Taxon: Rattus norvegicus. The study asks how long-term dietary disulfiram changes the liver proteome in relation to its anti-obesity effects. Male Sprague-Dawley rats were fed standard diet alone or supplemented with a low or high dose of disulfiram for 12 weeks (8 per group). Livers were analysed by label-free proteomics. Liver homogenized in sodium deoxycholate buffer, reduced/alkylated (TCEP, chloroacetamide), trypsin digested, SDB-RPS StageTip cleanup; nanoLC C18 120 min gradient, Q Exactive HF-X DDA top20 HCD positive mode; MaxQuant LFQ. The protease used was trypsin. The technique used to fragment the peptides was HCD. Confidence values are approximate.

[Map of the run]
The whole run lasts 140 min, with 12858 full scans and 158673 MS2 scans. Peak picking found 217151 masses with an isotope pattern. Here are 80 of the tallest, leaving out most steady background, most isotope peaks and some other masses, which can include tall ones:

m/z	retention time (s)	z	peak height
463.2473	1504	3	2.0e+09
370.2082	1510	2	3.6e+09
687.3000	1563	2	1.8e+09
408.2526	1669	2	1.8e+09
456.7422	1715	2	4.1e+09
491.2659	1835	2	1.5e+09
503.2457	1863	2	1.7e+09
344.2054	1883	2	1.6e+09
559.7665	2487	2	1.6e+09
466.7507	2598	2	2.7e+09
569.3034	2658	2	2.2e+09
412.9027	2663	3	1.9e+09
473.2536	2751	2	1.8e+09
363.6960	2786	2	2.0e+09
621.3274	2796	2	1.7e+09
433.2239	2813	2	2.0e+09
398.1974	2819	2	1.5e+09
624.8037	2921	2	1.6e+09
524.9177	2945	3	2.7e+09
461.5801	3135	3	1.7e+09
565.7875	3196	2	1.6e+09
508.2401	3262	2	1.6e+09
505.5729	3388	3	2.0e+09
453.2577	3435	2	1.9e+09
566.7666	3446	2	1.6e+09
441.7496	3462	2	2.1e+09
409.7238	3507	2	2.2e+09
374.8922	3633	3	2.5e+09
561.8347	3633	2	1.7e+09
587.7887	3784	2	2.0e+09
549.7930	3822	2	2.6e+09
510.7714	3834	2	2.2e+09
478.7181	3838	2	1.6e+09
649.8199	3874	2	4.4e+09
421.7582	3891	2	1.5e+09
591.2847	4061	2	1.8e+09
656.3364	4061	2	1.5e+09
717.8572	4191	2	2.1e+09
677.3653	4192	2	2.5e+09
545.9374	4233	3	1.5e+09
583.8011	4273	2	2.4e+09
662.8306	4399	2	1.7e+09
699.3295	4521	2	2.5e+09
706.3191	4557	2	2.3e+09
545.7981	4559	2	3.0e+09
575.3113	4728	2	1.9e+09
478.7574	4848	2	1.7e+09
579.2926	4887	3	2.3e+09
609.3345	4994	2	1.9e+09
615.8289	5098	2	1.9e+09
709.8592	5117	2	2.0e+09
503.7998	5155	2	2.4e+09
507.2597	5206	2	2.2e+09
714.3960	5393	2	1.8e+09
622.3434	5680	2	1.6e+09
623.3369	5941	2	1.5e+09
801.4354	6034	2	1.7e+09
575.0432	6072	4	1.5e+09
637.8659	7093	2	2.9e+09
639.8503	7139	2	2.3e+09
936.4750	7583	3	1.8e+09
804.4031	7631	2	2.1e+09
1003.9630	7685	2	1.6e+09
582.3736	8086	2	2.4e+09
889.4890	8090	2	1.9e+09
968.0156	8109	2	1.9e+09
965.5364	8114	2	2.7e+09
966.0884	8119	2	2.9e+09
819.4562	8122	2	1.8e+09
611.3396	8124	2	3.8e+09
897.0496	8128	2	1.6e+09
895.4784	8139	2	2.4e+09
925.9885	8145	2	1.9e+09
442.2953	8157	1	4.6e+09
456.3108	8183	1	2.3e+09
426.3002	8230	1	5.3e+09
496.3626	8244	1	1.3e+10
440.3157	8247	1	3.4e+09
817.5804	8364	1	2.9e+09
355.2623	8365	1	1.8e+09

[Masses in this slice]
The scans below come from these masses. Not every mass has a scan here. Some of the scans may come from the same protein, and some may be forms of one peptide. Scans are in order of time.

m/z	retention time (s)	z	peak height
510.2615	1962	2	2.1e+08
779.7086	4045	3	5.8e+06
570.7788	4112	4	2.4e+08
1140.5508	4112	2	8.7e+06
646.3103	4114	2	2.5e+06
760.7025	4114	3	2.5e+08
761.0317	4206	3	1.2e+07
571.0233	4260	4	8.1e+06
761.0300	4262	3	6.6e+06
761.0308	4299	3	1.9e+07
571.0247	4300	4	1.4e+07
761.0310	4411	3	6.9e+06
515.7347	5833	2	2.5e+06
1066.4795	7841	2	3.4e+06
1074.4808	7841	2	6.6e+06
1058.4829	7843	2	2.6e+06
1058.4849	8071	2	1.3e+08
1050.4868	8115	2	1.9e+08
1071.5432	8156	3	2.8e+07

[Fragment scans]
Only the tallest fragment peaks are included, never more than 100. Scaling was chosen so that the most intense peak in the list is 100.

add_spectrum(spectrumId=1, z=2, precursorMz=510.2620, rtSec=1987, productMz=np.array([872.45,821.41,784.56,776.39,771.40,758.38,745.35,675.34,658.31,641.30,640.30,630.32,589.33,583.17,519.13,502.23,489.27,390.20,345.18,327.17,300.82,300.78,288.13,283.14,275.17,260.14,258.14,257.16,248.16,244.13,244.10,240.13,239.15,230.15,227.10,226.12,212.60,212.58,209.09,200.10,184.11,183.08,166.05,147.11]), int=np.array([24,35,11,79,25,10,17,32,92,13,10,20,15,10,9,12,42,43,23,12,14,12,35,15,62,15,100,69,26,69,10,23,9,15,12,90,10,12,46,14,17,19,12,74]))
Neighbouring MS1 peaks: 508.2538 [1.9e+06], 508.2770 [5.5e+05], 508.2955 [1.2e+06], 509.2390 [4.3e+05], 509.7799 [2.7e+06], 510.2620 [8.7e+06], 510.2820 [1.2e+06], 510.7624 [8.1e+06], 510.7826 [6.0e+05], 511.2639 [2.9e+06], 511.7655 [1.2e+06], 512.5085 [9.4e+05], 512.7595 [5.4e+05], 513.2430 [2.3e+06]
Proposed sequence: DKTWVDQK
Conf.: 99%
Could also be: n/a
Annotation: 147.11: y1 | 275.17: y2 | 390.20: y3 | 489.27: y4 | 675.34: y5 | 776.39: y6 | 244.13: b2 | 345.18: b3 | 630.32: b5 | 745.35: b6 | 257.16: y2-H2O | 258.14: y2-NH3 | 758.38: y6-H2O | 226.12: b2-H2O | 227.10: b2-NH3 | 327.17: b3-H2O | 230.15: int(KT) | 288.13: int(TW) | 502.23: int(TWVD)

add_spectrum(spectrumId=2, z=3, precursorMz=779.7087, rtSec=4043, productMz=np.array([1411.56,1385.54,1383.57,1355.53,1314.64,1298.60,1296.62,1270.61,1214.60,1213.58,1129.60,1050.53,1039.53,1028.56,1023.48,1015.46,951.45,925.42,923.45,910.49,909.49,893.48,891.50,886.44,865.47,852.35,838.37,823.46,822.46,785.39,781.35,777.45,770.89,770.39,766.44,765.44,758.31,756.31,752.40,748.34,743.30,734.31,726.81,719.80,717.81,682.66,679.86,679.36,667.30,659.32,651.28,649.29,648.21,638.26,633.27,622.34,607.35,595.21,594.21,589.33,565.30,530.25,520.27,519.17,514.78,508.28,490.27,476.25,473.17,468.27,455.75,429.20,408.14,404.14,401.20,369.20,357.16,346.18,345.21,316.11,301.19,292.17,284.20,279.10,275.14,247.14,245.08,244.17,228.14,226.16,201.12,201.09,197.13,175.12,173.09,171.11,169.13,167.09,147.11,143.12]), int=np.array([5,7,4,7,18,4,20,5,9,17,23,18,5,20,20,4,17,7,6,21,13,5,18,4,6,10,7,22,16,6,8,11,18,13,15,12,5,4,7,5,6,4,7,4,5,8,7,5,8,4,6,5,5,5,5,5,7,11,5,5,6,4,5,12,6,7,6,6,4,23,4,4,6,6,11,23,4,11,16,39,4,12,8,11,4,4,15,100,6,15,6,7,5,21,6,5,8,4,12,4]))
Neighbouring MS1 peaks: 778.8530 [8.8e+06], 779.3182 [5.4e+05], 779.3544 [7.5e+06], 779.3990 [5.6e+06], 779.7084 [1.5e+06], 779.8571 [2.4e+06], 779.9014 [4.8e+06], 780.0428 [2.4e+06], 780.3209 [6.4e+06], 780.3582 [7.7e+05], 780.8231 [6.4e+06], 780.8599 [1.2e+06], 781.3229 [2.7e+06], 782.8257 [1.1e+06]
Proposed sequence: YKPVC(cam)NQVEC(cam)H(cam)LYLNQSK
Conf.: 35%
Could also be: anything else (65%)
Annotation: 147.11: y1 | 476.25: y4 | 589.33: y5 | 752.40: y6 | 865.47: y7 | 925.42: y14++ | 1023.48: y16++ | 682.66: y16+++ | 292.17: b2 | 173.09: y3-NH3++ | 275.14: b2-NH3

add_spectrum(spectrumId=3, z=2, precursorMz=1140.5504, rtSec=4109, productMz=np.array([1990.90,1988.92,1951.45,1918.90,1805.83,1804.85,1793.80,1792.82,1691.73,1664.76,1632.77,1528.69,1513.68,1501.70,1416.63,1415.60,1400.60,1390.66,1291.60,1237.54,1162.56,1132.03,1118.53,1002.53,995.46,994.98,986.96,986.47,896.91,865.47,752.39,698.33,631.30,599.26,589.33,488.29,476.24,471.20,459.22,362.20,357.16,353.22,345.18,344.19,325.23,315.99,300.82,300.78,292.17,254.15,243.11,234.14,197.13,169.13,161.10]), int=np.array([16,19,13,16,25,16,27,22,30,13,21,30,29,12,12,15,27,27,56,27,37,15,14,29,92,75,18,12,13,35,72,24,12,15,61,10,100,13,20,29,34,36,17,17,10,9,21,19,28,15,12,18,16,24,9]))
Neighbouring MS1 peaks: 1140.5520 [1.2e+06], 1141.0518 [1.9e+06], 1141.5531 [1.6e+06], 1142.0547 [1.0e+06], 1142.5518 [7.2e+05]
Proposed sequence: YKPVC(cam)NQVEC(cam)HLYLNQSK
Conf.: 99%
Could also be: n/a
Annotation: 234.14: y2 | 362.20: y3 | 476.24: y4 | 589.33: y5 | 752.39: y6 | 865.47: y7 | 1002.53: y8 | 1162.56: y9 | 1291.60: y10 | 1390.66: y11 | 1632.77: y13 | 1792.82: y14 | 896.91: y14++ | 1988.92: y16 | 994.98: y16++ | 292.17: b2 | 488.29: b4 | 1118.53: b9 | 1415.60: b11 | 1528.69: b12 | 1804.85: b14 | 1918.90: b15 | 344.19: y3-H2O | 345.18: y3-NH3 | 459.22: y4-NH3 | 1501.70: y12-NH3 | 986.47: y16-NH3++ | 631.30: b5-NH3 | 1132.03: parent-NH3++ | 169.13: int(PV-CO) | 197.13: int(PV) | 243.11: int(NQ) | 325.23: int(KPV) | 357.16: int(PVC(cam)) | 471.20: int(PVC(cam)N) | 599.26: int(PVC(cam)NQ) | 698.33: int(PVC(cam)NQV)

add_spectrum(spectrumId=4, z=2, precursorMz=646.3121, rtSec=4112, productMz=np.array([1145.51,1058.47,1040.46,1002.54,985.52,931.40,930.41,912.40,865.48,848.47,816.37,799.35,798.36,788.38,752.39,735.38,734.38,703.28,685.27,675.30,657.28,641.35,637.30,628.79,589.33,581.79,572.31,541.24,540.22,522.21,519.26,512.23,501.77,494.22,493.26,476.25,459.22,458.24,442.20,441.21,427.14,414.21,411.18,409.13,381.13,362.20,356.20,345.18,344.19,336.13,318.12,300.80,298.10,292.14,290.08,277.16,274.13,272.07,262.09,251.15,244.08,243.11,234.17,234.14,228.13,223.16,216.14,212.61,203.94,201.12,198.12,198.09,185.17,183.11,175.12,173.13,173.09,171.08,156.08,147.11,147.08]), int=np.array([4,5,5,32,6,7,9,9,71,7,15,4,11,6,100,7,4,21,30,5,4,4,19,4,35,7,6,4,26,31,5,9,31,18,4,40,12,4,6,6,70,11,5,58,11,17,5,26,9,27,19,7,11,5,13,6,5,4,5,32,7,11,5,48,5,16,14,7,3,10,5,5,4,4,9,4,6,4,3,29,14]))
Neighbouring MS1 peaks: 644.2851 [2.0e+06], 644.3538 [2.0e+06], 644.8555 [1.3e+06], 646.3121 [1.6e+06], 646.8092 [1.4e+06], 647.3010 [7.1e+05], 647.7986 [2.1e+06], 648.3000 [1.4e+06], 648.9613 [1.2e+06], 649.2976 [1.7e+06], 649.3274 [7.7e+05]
Against scan 3, the neutral mass is about 988.48 Da lighter. The two peak together, so the shorter may have broken off the longer in the ion source. Recurring here: that scan's y2, y3, y4, y5, y6, y7 and y8. Moved by the same mass: scan 3's b12 to 540.22 (b4 here), b14 to 816.37 (b6 here), b15 to 930.41 (b7 here).
Proposed sequence: EC(cam)HLYLNQSK
Conf.: 99%
Could also be: n/a
Annotation: 147.11: y1 | 234.14: y2 | 362.20: y3 | 476.25: y4 | 589.33: y5 | 752.39: y6 | 865.48: y7 | 1002.54: y8 | 501.77: y8++ | 581.79: y9++ | 290.08: b2 | 427.14: b3 | 540.22: b4 | 703.28: b5 | 816.37: b6 | 930.41: b7 | 1058.47: b8 | 1145.51: b9 | 216.14: y2-H2O | 344.19: y3-H2O | 345.18: y3-NH3 | 459.22: y4-NH3 | 572.31: y5-NH3 | 734.38: y6-H2O | 985.52: y8-NH3 | 493.26: y8-NH3++ | 272.07: b2-H2O | 409.13: b3-H2O | 522.21: b4-H2O | 685.27: b5-H2O | 798.36: b6-H2O | 912.40: b7-H2O | 1040.46: b8-H2O | 262.09: a2 | 512.23: a4 | 675.30: a5 | 637.30: parent-H2O++ | 223.16: int(HL-CO) | 228.13: int(LN) | 243.11: int(NQ) | 251.15: int(HL) | 277.16: int(LY) | 298.10: int(C(cam)H) | 356.20: int(LNQ) | 411.18: int(C(cam)HL) | 414.21: int(HLY) | 519.26: int(YLNQ)

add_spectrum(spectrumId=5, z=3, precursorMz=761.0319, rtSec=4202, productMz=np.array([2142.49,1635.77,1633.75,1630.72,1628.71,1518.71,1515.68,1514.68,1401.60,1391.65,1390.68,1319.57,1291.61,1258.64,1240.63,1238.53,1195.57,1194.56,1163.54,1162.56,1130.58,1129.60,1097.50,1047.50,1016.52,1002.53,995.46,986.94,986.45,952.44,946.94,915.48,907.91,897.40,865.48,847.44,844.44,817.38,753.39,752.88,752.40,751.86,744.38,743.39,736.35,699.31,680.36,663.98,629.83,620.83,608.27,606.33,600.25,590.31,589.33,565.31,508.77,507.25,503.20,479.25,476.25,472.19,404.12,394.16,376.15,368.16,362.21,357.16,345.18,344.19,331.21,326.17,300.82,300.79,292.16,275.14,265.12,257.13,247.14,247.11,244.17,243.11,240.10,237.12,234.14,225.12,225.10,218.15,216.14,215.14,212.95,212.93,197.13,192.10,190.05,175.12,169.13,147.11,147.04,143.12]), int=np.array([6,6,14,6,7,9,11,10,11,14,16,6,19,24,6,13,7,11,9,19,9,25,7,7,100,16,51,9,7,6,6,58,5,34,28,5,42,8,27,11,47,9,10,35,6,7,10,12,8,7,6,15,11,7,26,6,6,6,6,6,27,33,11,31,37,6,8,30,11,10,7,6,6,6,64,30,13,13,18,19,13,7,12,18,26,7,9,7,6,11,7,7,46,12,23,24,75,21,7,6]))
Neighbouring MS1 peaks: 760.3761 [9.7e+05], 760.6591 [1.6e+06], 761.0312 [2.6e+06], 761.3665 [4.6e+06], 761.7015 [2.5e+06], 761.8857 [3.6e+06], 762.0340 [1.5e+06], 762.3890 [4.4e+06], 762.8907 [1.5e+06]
Relative to scan 3, this peptide measures about 0.99 Da heavier. The peaks in common include scan 3's y4, y5, y6, y7, y8, y9, y10 and y11. Shifted by that mass, divided by the ion's charge: scan 3's y13 to 1633.75, y14++ to 897.40, y16++ to 995.46.
Proposed sequence: YKPVC(cam)N(deam)QVEC(cam)HLYLNQSK
Conf.: 70%
Could also be: YKPVC(cam)NQ(deam)VEC(cam)HLYLNQSK (25%)
Too few site-determining ions to place the modification firmly.
Annotation, taking the likeliest candidate: 147.11: y1 | 234.14: y2 | 362.21: y3 | 476.25: y4 | 589.33: y5 | 752.40: y6 | 865.48: y7 | 1002.53: y8 | 1162.56: y9 | 1291.61: y10 | 1390.68: y11 | 1633.75: y13 | 817.38: y13++ | 897.40: y14++ | 946.94: y15++ | 995.46: y16++ | 663.98: y16+++ | 292.16: b2 | 216.14: y2-H2O | 345.18: y3-NH3 | 986.45: y16-H2O++ | 986.94: y16-NH3++ | 275.14: b2-NH3 | 357.16: int(PVC(cam)) | 404.12: int(C(cam)N(deam)Q) | 472.19: int(PVC(cam)N(deam)) | 600.25: int(PVC(cam)N(deam)Q)

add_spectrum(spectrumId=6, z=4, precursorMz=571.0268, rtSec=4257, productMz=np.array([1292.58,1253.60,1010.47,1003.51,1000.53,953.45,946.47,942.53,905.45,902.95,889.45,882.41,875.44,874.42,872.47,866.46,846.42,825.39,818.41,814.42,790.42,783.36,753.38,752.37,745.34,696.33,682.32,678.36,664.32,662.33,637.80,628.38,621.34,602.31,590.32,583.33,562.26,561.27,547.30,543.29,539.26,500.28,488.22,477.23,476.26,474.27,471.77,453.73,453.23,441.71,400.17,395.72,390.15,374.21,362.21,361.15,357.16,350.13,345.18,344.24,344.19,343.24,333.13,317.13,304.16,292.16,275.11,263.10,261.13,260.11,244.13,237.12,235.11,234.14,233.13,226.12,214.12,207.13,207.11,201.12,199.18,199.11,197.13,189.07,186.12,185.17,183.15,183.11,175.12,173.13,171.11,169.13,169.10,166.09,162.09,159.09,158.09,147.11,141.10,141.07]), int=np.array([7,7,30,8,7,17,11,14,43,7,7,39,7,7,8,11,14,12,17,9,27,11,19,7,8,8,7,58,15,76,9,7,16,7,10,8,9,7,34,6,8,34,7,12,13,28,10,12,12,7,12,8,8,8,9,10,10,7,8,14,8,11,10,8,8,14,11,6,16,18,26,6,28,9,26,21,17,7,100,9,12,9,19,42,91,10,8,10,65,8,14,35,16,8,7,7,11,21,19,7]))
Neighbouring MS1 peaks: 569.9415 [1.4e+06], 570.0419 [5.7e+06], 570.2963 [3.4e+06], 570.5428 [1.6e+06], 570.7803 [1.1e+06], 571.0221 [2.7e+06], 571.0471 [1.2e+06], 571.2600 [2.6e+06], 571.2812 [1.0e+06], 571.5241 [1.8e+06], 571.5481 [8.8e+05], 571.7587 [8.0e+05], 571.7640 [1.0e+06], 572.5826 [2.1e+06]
Against scan 3, this peptide measures about 0.99 Da heavier. The peaks in common include that scan's b2, y2 and y3. Moved by the same mass: scan 3's y4 to 477.23, y5 to 590.32, y6 to 753.38, y7 to 866.46, y8 to 1003.51.
Proposed sequence: YKPVC(cam)NQVEC(cam)HLYLN(deam)QSK
Conf.: 90%
Could also be: n/a
Annotation: 147.11: y1 | 234.14: y2 | 362.21: y3 | 477.23: y4 | 590.32: y5 | 753.38: y6 | 866.46: y7 | 1003.51: y8 | 1292.58: y10 | 696.33: y11++ | 292.16: b2 | 344.19: y3-H2O | 345.18: y3-NH3 | 637.80: y10-H2O++ | 745.34: b6-NH3

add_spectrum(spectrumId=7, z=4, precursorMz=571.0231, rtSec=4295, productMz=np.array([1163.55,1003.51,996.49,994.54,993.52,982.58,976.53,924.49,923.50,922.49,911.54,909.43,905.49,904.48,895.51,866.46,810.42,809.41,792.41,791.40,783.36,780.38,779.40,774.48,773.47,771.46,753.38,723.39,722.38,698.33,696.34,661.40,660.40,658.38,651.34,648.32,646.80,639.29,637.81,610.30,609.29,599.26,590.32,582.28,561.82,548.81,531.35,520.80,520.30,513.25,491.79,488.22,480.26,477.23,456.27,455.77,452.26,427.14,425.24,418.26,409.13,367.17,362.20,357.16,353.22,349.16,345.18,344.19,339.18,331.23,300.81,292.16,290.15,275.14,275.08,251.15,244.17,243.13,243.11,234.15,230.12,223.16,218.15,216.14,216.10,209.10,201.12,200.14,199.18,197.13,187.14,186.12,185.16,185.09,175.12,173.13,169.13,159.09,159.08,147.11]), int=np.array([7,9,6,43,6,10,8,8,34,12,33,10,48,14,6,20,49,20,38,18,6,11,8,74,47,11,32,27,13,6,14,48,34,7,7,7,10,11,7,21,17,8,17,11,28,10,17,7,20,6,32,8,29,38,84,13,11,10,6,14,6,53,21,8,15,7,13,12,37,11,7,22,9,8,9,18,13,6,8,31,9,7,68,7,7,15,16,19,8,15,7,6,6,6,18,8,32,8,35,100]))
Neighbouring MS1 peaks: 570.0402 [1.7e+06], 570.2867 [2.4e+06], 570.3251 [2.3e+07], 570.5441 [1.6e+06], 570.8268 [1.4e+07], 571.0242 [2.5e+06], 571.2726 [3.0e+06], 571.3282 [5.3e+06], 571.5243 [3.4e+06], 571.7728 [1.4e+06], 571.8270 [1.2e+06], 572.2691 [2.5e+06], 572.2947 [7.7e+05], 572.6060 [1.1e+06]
Same precursor as scan 6. Recurring here: that scan's y2, y3, y4, y5, y6, y7, y8 and y11++.
Proposed sequence: YKPVC(cam)NQVEC(cam)HLYLN(deam)QSK
Conf.: 99%
Could also be: n/a
Annotation: 147.11: y1 | 234.15: y2 | 362.20: y3 | 477.23: y4 | 590.32: y5 | 753.38: y6 | 866.46: y7 | 1003.51: y8 | 1163.55: y9 | 582.28: y9++ | 646.80: y10++ | 696.34: y11++ | 292.16: b2 | 648.32: b5 | 216.14: y2-H2O | 344.19: y3-H2O | 345.18: y3-NH3 | 230.12: y4-H2O++ | 637.81: y10-H2O++ | 275.14: b2-NH3 | 357.16: int(PVC(cam)) | 409.13: int(EC(cam)H-H2O) | 427.14: int(EC(cam)H) | 599.26: int(PVC(cam)NQ) | 698.33: int(PVC(cam)NQV)

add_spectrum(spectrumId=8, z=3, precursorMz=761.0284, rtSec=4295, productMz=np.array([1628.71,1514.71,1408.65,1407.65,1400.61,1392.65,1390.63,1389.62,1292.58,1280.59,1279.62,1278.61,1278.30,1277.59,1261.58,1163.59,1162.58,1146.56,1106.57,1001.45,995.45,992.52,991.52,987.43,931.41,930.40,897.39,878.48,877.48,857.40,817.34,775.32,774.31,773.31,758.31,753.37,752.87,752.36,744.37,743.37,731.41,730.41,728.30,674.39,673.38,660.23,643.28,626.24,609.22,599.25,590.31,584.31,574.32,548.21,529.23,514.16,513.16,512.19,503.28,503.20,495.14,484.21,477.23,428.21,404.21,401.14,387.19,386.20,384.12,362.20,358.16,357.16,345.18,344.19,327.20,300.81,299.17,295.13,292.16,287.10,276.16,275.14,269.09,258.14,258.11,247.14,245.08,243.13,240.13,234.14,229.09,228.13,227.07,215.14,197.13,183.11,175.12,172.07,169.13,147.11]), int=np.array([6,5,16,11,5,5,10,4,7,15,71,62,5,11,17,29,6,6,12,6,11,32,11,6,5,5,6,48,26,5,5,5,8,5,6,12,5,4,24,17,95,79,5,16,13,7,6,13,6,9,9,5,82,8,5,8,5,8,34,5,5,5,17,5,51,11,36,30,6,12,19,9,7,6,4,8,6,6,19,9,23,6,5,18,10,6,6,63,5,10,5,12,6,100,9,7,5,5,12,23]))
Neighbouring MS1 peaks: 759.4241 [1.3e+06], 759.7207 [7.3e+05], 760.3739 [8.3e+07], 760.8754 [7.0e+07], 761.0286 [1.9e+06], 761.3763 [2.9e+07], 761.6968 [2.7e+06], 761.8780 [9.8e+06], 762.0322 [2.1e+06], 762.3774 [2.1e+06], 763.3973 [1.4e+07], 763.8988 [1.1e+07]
The same neutral mass as scan 7, at another charge and at about the same time. Shared peaks include that scan's b2, y1, y2, y3, y4, y5 and y6.
Proposed sequence: YKPVC(cam)NQVEC(cam)HLYLN(deam)QSK
Conf.: 90%
Could also be: n/a
Annotation: 147.11: y1 | 234.14: y2 | 362.20: y3 | 477.23: y4 | 590.31: y5 | 753.37: y6 | 1292.58: y10 | 897.39: y14++ | 995.45: y16++ | 292.16: b2 | 344.19: y3-H2O | 345.18: y3-NH3 | 275.14: b2-NH3

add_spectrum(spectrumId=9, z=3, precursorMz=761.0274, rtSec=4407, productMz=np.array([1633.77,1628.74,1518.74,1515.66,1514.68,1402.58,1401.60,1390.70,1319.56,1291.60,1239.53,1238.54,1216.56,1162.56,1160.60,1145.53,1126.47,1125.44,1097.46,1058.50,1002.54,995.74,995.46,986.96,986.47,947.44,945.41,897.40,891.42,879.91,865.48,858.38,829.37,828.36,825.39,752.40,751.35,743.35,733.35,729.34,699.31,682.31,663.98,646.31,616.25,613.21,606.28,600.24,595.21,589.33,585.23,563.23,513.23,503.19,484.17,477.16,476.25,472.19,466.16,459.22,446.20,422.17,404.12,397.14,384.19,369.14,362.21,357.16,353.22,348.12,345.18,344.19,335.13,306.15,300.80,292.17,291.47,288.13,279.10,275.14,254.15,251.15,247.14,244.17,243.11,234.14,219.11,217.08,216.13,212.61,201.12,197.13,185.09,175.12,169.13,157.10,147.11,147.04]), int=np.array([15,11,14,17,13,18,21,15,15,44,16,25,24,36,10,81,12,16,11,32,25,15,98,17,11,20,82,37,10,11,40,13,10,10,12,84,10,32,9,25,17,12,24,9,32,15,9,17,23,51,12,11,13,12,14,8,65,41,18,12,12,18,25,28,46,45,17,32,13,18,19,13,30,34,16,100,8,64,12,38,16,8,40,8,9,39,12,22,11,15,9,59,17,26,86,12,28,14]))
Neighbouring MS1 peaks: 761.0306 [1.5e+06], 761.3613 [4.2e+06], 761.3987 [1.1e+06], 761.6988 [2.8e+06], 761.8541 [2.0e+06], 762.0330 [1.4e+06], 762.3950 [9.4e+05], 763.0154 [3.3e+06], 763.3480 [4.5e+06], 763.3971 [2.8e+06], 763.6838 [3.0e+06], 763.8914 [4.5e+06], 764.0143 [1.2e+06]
Same neutral mass as scan 7, in a different charge state, but 2 min later. A modification may sit on another residue here, which would move the fragments between the two sites. Shared peaks include scan 7's b2, y1, y2 and y3.
Proposed sequence: YKPVC(cam)N(deam)QVEC(cam)HLYLNQSK
Conf.: 65%
Could also be: YKPVC(cam)NQ(deam)VEC(cam)HLYLNQSK (30%)
Too few site-determining ions to place the modification firmly.
Annotation, taking the likeliest candidate: 147.11: y1 | 234.14: y2 | 362.21: y3 | 476.25: y4 | 589.33: y5 | 752.40: y6 | 865.48: y7 | 1002.54: y8 | 1162.56: y9 | 1291.60: y10 | 646.31: y10++ | 1390.70: y11 | 1518.74: y12 | 1633.77: y13 | 897.40: y14++ | 995.46: y16++ | 663.98: y16+++ | 292.17: b2 | 891.42: b7 | 446.20: b7++ | 216.13: y2-H2O | 344.19: y3-H2O | 345.18: y3-NH3 | 459.22: y4-NH3 | 1145.53: y9-NH3 | 751.35: y12-NH3++ | 986.47: y16-H2O++ | 986.96: y16-NH3++ | 275.14: b2-NH3 | 357.16: int(PVC(cam)) | 404.12: int(C(cam)N(deam)Q) | 472.19: int(PVC(cam)N(deam)) | 503.19: int(VC(cam)N(deam)Q) | 600.24: int(PVC(cam)N(deam)Q) | 699.31: int(PVC(cam)N(deam)QV)

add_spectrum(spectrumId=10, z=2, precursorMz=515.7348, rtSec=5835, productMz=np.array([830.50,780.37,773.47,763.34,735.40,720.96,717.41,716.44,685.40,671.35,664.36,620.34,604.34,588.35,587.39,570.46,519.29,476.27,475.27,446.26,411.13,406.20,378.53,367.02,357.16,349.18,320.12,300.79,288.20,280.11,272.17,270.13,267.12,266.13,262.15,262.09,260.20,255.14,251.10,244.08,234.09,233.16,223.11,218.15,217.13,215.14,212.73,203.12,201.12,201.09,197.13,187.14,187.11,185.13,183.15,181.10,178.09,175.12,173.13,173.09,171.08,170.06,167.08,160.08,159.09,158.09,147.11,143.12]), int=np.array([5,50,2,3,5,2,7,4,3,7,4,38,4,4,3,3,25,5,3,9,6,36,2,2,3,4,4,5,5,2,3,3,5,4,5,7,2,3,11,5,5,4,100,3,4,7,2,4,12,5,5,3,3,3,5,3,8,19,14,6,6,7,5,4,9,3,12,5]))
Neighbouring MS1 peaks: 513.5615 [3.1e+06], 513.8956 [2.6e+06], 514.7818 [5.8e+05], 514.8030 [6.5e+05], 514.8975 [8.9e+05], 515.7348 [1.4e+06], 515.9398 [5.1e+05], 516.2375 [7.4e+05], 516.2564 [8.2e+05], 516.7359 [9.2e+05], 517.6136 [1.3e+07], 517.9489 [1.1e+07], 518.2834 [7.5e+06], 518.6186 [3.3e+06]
Proposed sequence: SYC(cam)TLGSSR
Conf.: 99%
Could also be: n/a
Annotation: 175.12: y1 | 262.15: y2 | 349.18: y3 | 406.20: y4 | 519.29: y5 | 620.34: y6 | 780.37: y7 | 251.10: b2 | 411.13: b3 | 158.09: y1-NH3 | 763.34: y7-NH3 | 223.11: a2 | 187.14: int(TL-CO) | 197.13: int(TL-H2O) | 215.14: int(TL) | 234.09: int(C(cam)T-CO) | 244.08: int(C(cam)T-H2O) | 262.09: int(C(cam)T)

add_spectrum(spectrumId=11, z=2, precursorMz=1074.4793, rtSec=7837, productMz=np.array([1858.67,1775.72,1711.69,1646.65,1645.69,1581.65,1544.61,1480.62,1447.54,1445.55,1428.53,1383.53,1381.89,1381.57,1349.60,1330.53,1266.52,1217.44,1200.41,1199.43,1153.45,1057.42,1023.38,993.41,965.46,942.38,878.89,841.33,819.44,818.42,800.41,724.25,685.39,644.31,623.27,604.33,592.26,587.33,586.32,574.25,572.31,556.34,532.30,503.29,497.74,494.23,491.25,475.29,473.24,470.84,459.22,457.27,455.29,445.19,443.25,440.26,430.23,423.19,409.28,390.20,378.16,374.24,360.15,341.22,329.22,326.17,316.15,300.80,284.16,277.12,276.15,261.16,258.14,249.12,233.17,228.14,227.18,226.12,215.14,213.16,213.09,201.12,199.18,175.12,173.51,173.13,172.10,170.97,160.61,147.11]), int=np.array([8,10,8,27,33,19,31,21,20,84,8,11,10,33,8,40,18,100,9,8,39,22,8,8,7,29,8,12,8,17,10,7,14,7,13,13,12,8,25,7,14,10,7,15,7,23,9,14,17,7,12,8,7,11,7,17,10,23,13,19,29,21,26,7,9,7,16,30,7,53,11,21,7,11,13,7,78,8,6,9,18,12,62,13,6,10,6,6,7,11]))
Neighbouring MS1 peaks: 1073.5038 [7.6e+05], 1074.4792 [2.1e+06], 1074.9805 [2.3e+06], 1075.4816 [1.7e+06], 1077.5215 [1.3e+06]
Proposed sequence: LLFETVDIC(cam)DTW(diox)EAM(ox)EK
Conf.: 90%
Could also be: n/a
Annotation: 147.11: y1 | 276.15: y2 | 423.19: y3 | 494.23: y4 | 623.27: y5 | 841.33: y6 | 942.38: y7 | 1057.42: y8 | 1217.44: y9 | 1330.53: y10 | 1445.55: y11 | 1544.61: y12 | 1645.69: y13 | 227.18: b2 | 374.24: b3 | 503.29: b4 | 604.33: b5 | 818.42: b7 | 258.14: y2-H2O | 430.23: y4-CH4SO | 993.41: y8-CH4SO | 1153.45: y9-CH4SO | 1199.43: y9-H2O | 1200.41: y9-NH3 | 1266.52: y10-CH4SO | 1428.53: y11-NH3 | 1480.62: y12-CH4SO | 586.32: b5-H2O | 685.39: b6-H2O | 800.41: b7-H2O | 199.18: a2 | 475.29: a4 | 173.13: int(TV-CO) | 201.12: int(TV) | 233.17: int(LF-CO) | 249.12: int(FE-CO) | 261.16: int(LF) | 277.12: int(FE) | 316.15: int(TVD) | 360.15: int(FET-H2O) | 378.16: int(FET) | 390.20: int(LFE) | 445.19: int(ETVD) | 491.25: int(LFET)

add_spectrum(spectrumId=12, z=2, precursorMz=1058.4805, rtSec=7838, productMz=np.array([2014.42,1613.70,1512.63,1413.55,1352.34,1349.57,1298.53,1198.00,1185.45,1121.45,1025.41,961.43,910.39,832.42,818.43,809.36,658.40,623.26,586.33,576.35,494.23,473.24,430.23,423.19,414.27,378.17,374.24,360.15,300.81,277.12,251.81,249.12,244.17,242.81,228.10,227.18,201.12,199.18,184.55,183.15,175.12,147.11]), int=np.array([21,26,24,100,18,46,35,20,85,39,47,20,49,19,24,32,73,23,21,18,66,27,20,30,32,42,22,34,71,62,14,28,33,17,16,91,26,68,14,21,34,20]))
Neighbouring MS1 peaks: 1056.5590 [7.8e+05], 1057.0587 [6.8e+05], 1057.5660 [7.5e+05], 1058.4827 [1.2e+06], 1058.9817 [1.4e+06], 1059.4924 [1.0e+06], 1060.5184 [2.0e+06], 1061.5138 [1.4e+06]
Against scan 11, the neutral mass is about 32.00 Da lighter. Recurring here: that scan's b2, b3, b7, y1, y3, y4 and y5. Moved by the same mass: that scan's y7 to 910.39, y8 to 1025.41, y9 to 1185.45, y10 to 1298.53, y11 to 1413.55.
Proposed sequence: LLFETVDIC(cam)DTWEAM(ox)EK
Conf.: 99%
Could also be: n/a
Annotation: 147.11: y1 | 423.19: y3 | 494.23: y4 | 623.26: y5 | 809.36: y6 | 910.39: y7 | 1025.41: y8 | 1185.45: y9 | 1298.53: y10 | 1413.55: y11 | 1512.63: y12 | 1613.70: y13 | 227.18: b2 | 374.24: b3 | 818.43: b7 | 1121.45: y9-CH4SO | 1349.57: y11-CH4SO | 586.33: b5-H2O | 199.18: a2 | 201.12: int(TV) | 249.12: int(FE-CO) | 277.12: int(FE) | 360.15: int(FET-H2O) | 378.17: int(FET)

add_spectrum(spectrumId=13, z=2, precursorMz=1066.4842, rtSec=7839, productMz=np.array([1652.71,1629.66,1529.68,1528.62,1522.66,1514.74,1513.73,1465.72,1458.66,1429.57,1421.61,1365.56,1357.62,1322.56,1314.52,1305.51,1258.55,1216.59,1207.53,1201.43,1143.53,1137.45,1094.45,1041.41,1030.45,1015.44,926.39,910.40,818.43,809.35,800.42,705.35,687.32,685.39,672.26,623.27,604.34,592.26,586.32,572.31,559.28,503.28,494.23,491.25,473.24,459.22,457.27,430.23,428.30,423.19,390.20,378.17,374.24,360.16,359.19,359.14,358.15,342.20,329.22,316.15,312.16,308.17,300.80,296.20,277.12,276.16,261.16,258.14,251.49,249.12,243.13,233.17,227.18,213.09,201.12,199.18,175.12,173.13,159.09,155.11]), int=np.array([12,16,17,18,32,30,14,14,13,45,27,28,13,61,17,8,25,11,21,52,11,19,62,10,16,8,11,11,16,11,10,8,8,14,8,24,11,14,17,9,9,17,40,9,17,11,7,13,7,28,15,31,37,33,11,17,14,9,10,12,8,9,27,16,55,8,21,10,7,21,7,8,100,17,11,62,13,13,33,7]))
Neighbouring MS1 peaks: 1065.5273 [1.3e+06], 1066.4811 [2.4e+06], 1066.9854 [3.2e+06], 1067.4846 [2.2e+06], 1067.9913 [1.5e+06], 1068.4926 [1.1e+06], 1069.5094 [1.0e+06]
Proposed sequence: LLFETVDIC(cam)DTW(ox)EAM(ox)EK
Conf.: 40%
Could also be: anything else (60%)
Annotation: 276.16: y2 | 423.19: y3 | 494.23: y4 | 623.27: y5 | 926.39: y7 | 1041.41: y8 | 1201.43: y9 | 1314.52: y10 | 1429.57: y11 | 1528.62: y12 | 1629.66: y13 | 227.18: b2 | 374.24: b3 | 503.28: b4 | 604.34: b5 | 818.43: b7 | 258.14: y2-H2O | 359.19: y3-CH4SO | 430.23: y4-CH4SO | 1137.45: y9-CH4SO | 1365.56: y11-CH4SO | 586.32: b5-H2O | 685.39: b6-H2O | 800.42: b7-H2O | 199.18: a2 | 360.16: int(FET-H2O) | 378.17: int(FET) | 390.20: int(LFE) | 491.25: int(LFET) | 159.09: immonium W

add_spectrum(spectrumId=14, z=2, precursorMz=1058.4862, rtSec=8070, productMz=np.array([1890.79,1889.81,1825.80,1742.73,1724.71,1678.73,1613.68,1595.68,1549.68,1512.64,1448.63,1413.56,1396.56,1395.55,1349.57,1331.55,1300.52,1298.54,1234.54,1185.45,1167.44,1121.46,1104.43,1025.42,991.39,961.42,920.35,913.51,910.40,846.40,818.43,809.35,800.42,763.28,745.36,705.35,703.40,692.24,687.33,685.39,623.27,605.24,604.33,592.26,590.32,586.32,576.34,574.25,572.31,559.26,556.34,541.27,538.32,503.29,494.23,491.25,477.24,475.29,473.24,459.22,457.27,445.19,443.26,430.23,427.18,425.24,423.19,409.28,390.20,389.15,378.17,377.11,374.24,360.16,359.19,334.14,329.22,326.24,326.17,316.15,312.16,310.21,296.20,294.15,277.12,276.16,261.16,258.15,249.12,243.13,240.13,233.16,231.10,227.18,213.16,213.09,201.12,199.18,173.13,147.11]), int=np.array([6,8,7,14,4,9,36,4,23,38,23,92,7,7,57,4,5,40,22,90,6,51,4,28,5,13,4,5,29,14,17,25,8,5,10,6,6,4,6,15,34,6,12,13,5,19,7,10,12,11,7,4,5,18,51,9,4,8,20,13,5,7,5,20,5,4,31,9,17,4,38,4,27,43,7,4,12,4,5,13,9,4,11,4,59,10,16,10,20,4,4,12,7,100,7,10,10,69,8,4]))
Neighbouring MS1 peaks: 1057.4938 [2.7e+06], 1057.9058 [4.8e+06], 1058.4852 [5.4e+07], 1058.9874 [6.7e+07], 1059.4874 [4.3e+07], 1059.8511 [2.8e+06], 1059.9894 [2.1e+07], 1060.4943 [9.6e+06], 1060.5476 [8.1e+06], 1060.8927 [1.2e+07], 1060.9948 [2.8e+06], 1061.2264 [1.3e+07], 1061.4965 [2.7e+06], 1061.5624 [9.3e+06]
Same precursor as scan 12, but 4 min later. Shared peaks include scan 12's y6, y7, y8, y9, y10, y11, y12 and y13.
Proposed sequence: LLFETVDIC(cam)DTWEAM(ox)EK
Conf.: 99%
Could also be: n/a
Annotation: 147.11: y1 | 276.16: y2 | 423.19: y3 | 494.23: y4 | 623.27: y5 | 809.35: y6 | 910.40: y7 | 1025.42: y8 | 1185.45: y9 | 1298.54: y10 | 1413.56: y11 | 1512.64: y12 | 1613.68: y13 | 1742.73: y14 | 1889.81: y15 | 227.18: b2 | 374.24: b3 | 503.29: b4 | 604.33: b5 | 703.40: b6 | 818.43: b7 | 258.15: y2-H2O | 359.19: y3-CH4SO | 430.23: y4-CH4SO | 846.40: y7-CH4SO | 961.42: y8-CH4SO | 1121.46: y9-CH4SO | 1167.44: y9-H2O | 1234.54: y10-CH4SO | 1349.57: y11-CH4SO | 1395.55: y11-H2O | 1448.63: y12-CH4SO | 1549.68: y13-CH4SO | 1595.68: y13-H2O | 1678.73: y14-CH4SO | 1724.71: y14-H2O | 1825.80: y15-CH4SO | 586.32: b5-H2O | 685.39: b6-H2O | 800.42: b7-H2O | 199.18: a2 | 475.29: a4 | 576.34: a5 | 173.13: int(TV-CO) | 201.12: int(TV) | 213.09: int(ET-H2O) | 231.10: int(ET) | 233.16: int(LF-CO) | 249.12: int(FE-CO) | 261.16: int(LF) | 277.12: int(FE) | 316.15: int(TVD) | 360.16: int(FET-H2O) | 377.11: int(C(cam)DT) | 378.17: int(FET) | 389.15: int(DIC(cam)) | 390.20: int(LFE) | 445.19: int(ETVD) | 477.24: int(FETV) | 491.25: int(LFET) | 1396.56: y11-H2O isotope

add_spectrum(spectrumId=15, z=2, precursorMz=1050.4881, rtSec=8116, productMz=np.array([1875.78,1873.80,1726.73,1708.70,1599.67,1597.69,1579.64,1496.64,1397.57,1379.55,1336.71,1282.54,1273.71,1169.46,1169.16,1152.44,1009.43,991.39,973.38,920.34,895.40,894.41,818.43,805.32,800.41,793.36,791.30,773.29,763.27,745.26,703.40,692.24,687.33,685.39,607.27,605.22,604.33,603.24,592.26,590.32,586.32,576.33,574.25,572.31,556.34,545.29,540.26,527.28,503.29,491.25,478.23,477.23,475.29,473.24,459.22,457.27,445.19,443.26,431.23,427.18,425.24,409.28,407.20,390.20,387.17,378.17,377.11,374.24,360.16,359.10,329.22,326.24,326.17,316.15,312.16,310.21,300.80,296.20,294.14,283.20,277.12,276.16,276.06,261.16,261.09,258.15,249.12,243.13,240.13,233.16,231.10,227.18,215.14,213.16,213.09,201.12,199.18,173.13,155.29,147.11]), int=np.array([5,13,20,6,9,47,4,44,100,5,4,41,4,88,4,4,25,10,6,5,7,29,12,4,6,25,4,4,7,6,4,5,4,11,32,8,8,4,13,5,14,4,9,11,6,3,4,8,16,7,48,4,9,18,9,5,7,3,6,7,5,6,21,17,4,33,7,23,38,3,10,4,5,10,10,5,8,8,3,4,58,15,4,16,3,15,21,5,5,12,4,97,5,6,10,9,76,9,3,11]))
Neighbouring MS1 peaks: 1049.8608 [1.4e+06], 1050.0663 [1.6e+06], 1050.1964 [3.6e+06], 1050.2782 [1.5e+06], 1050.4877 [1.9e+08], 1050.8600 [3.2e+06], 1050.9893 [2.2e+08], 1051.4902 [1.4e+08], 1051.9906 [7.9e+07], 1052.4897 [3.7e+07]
Compared with scan 12, the neutral mass is about 15.98 Da lighter. Recurring here: that scan's b2, b3, b7 and y1. Shifted by that mass: scan 12's y3 to 407.20, y4 to 478.23, y5 to 607.27, y6 to 793.36, y7 to 894.41.
Proposed sequence: LLFETVDIC(cam)DTWEAMEK
Conf.: 99%
Could also be: n/a
Annotation: 147.11: y1 | 276.16: y2 | 407.20: y3 | 478.23: y4 | 607.27: y5 | 793.36: y6 | 894.41: y7 | 1009.43: y8 | 1169.46: y9 | 1282.54: y10 | 1397.57: y11 | 1496.64: y12 | 1597.69: y13 | 1726.73: y14 | 1873.80: y15 | 227.18: b2 | 374.24: b3 | 503.29: b4 | 604.33: b5 | 703.40: b6 | 818.43: b7 | 258.15: y2-H2O | 1152.44: y9-NH3 | 1379.55: y11-H2O | 586.32: b5-H2O | 685.39: b6-H2O | 800.41: b7-H2O | 199.18: a2 | 475.29: a4 | 173.13: int(TV-CO) | 201.12: int(TV) | 213.09: int(ET-H2O) | 231.10: int(ET) | 233.16: int(LF-CO) | 249.12: int(FE-CO) | 261.09: int(ME) | 261.16: int(LF) | 276.06: int(C(cam)D) | 277.12: int(FE) | 359.10: int(C(cam)DT-H2O) | 360.16: int(FET-H2O) | 377.11: int(C(cam)DT) | 378.17: int(FET) | 387.17: int(WEA) | 390.20: int(LFE) | 445.19: int(ETVD) | 477.23: int(FETV) | 491.25: int(LFET)

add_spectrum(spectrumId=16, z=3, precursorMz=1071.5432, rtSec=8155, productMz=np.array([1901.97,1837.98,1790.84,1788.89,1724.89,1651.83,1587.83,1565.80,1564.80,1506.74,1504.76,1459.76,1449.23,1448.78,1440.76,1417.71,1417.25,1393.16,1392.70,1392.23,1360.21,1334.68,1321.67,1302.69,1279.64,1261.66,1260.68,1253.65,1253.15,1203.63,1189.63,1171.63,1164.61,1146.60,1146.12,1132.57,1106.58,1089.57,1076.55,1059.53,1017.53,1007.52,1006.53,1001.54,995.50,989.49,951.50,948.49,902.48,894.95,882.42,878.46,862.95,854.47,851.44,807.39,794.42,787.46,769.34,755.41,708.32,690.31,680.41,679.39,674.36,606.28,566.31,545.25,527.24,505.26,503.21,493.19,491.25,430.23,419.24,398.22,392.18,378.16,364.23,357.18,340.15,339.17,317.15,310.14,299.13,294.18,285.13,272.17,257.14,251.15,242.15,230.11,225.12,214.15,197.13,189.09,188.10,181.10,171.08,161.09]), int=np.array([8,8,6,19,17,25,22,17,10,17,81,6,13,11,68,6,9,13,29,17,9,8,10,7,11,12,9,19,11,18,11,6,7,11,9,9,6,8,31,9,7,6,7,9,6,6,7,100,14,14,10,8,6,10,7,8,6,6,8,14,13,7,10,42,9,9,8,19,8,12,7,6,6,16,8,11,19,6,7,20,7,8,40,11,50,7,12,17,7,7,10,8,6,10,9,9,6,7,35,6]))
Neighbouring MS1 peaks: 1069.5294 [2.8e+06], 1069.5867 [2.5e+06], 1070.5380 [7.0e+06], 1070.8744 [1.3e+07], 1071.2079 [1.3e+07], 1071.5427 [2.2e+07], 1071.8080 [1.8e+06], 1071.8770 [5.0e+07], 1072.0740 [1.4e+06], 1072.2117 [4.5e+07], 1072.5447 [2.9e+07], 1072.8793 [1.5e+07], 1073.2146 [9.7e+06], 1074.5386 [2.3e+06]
Proposed sequence: STQLDYVDLYIIHFPM(ox)ALQPGDIFFPR
Conf.: 99%
Could also be: n/a
Annotation: 272.17: y2 | 419.24: y3 | 566.31: y4 | 679.39: y5 | 794.42: y6 | 851.44: y7 | 948.49: y8 | 1076.55: y9 | 1189.63: y10 | 1260.68: y11 | 1504.76: y13 | 1651.83: y14 | 1788.89: y15 | 894.95: y15++ | 1901.97: y16 | 951.50: y16++ | 1089.57: y18++ | 1146.12: y19++ | 1203.63: y20++ | 1253.15: y21++ | 1334.68: y22++ | 189.09: b2 | 317.15: b3 | 430.23: b4 | 545.25: b5 | 708.32: b6 | 807.39: b7 | 1059.53: y9-NH3 | 1171.63: y10-H2O | 1440.76: y13-CH4SO | 1587.83: y14-CH4SO | 1724.89: y15-CH4SO | 862.95: y15-CH4SO++ | 1837.98: y16-CH4SO | 1302.69: y22-CH4SO++ | 171.08: b2-H2O | 299.13: b3-H2O | 527.24: b5-H2O | 690.31: b6-H2O | 161.09: a2 | 214.15: int(QL-CO) | 230.11: int(TQ) | 242.15: int(QL) | 251.15: int(IH) | 257.14: int(HF-CO) | 285.13: int(HF) | 357.18: int(QLD) | 364.23: int(IIH) | 392.18: int(LDY) | 398.22: int(IHF) | 491.25: int(LDYV) | 505.26: int(DLYI) | 1253.65: y21++ isotope

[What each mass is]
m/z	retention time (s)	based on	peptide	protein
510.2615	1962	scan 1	DKTWVDQK	Akr1c9
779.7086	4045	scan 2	YKPVC(cam)NQVEC(cam)H(cam)LYLNQSK (only a guess)	Akr1c9, if the peptide is right
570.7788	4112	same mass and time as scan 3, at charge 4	YKPVC(cam)NQVEC(cam)HLYLNQSK	Akr1c9
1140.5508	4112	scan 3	YKPVC(cam)NQVEC(cam)HLYLNQSK	Akr1c9
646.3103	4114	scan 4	EC(cam)HLYLNQSK	Akr1c9 (or a close relative)
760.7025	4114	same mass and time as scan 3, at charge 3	YKPVC(cam)NQVEC(cam)HLYLNQSK	Akr1c9
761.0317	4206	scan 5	YKPVC(cam)N(deam)QVEC(cam)HLYLNQSK (site uncertain)	Akr1c9
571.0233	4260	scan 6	YKPVC(cam)NQVEC(cam)HLYLN(deam)QSK	Akr1c9
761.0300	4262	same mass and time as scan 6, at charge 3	YKPVC(cam)NQVEC(cam)HLYLN(deam)QSK	Akr1c9
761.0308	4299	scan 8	YKPVC(cam)NQVEC(cam)HLYLN(deam)QSK	Akr1c9
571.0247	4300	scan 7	YKPVC(cam)NQVEC(cam)HLYLN(deam)QSK	Akr1c9
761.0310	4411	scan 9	YKPVC(cam)N(deam)QVEC(cam)HLYLNQSK (site uncertain)	Akr1c9
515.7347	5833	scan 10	SYC(cam)TLGSSR	Akr1c9
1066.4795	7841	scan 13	LLFETVDIC(cam)DTW(ox)EAM(ox)EK (only a guess)	Akr1c9, if the peptide is right
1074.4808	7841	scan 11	LLFETVDIC(cam)DTW(diox)EAM(ox)EK	Akr1c9
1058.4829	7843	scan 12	LLFETVDIC(cam)DTWEAM(ox)EK	Akr1c9
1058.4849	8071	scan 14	LLFETVDIC(cam)DTWEAM(ox)EK	Akr1c9
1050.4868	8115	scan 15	LLFETVDIC(cam)DTWEAMEK	Akr1c9
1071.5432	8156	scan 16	STQLDYVDLYIIHFPM(ox)ALQPGDIFFPR	Akr1c9

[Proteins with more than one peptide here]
- Scans 1, 3, 4, 5, 6, 7, 8, 9, 10, 11, 12, 14, 15 and 16: 6 peptides of 3-alpha-hydroxysteroid dehydrogenase (Akr1c9, P23457). These scans cover residues 105-131, 137-153, 184-201 and 215-231 of its 322 residues. 1 of the peptides could also come from a close relative. Scans 2 and 13 may belong here too.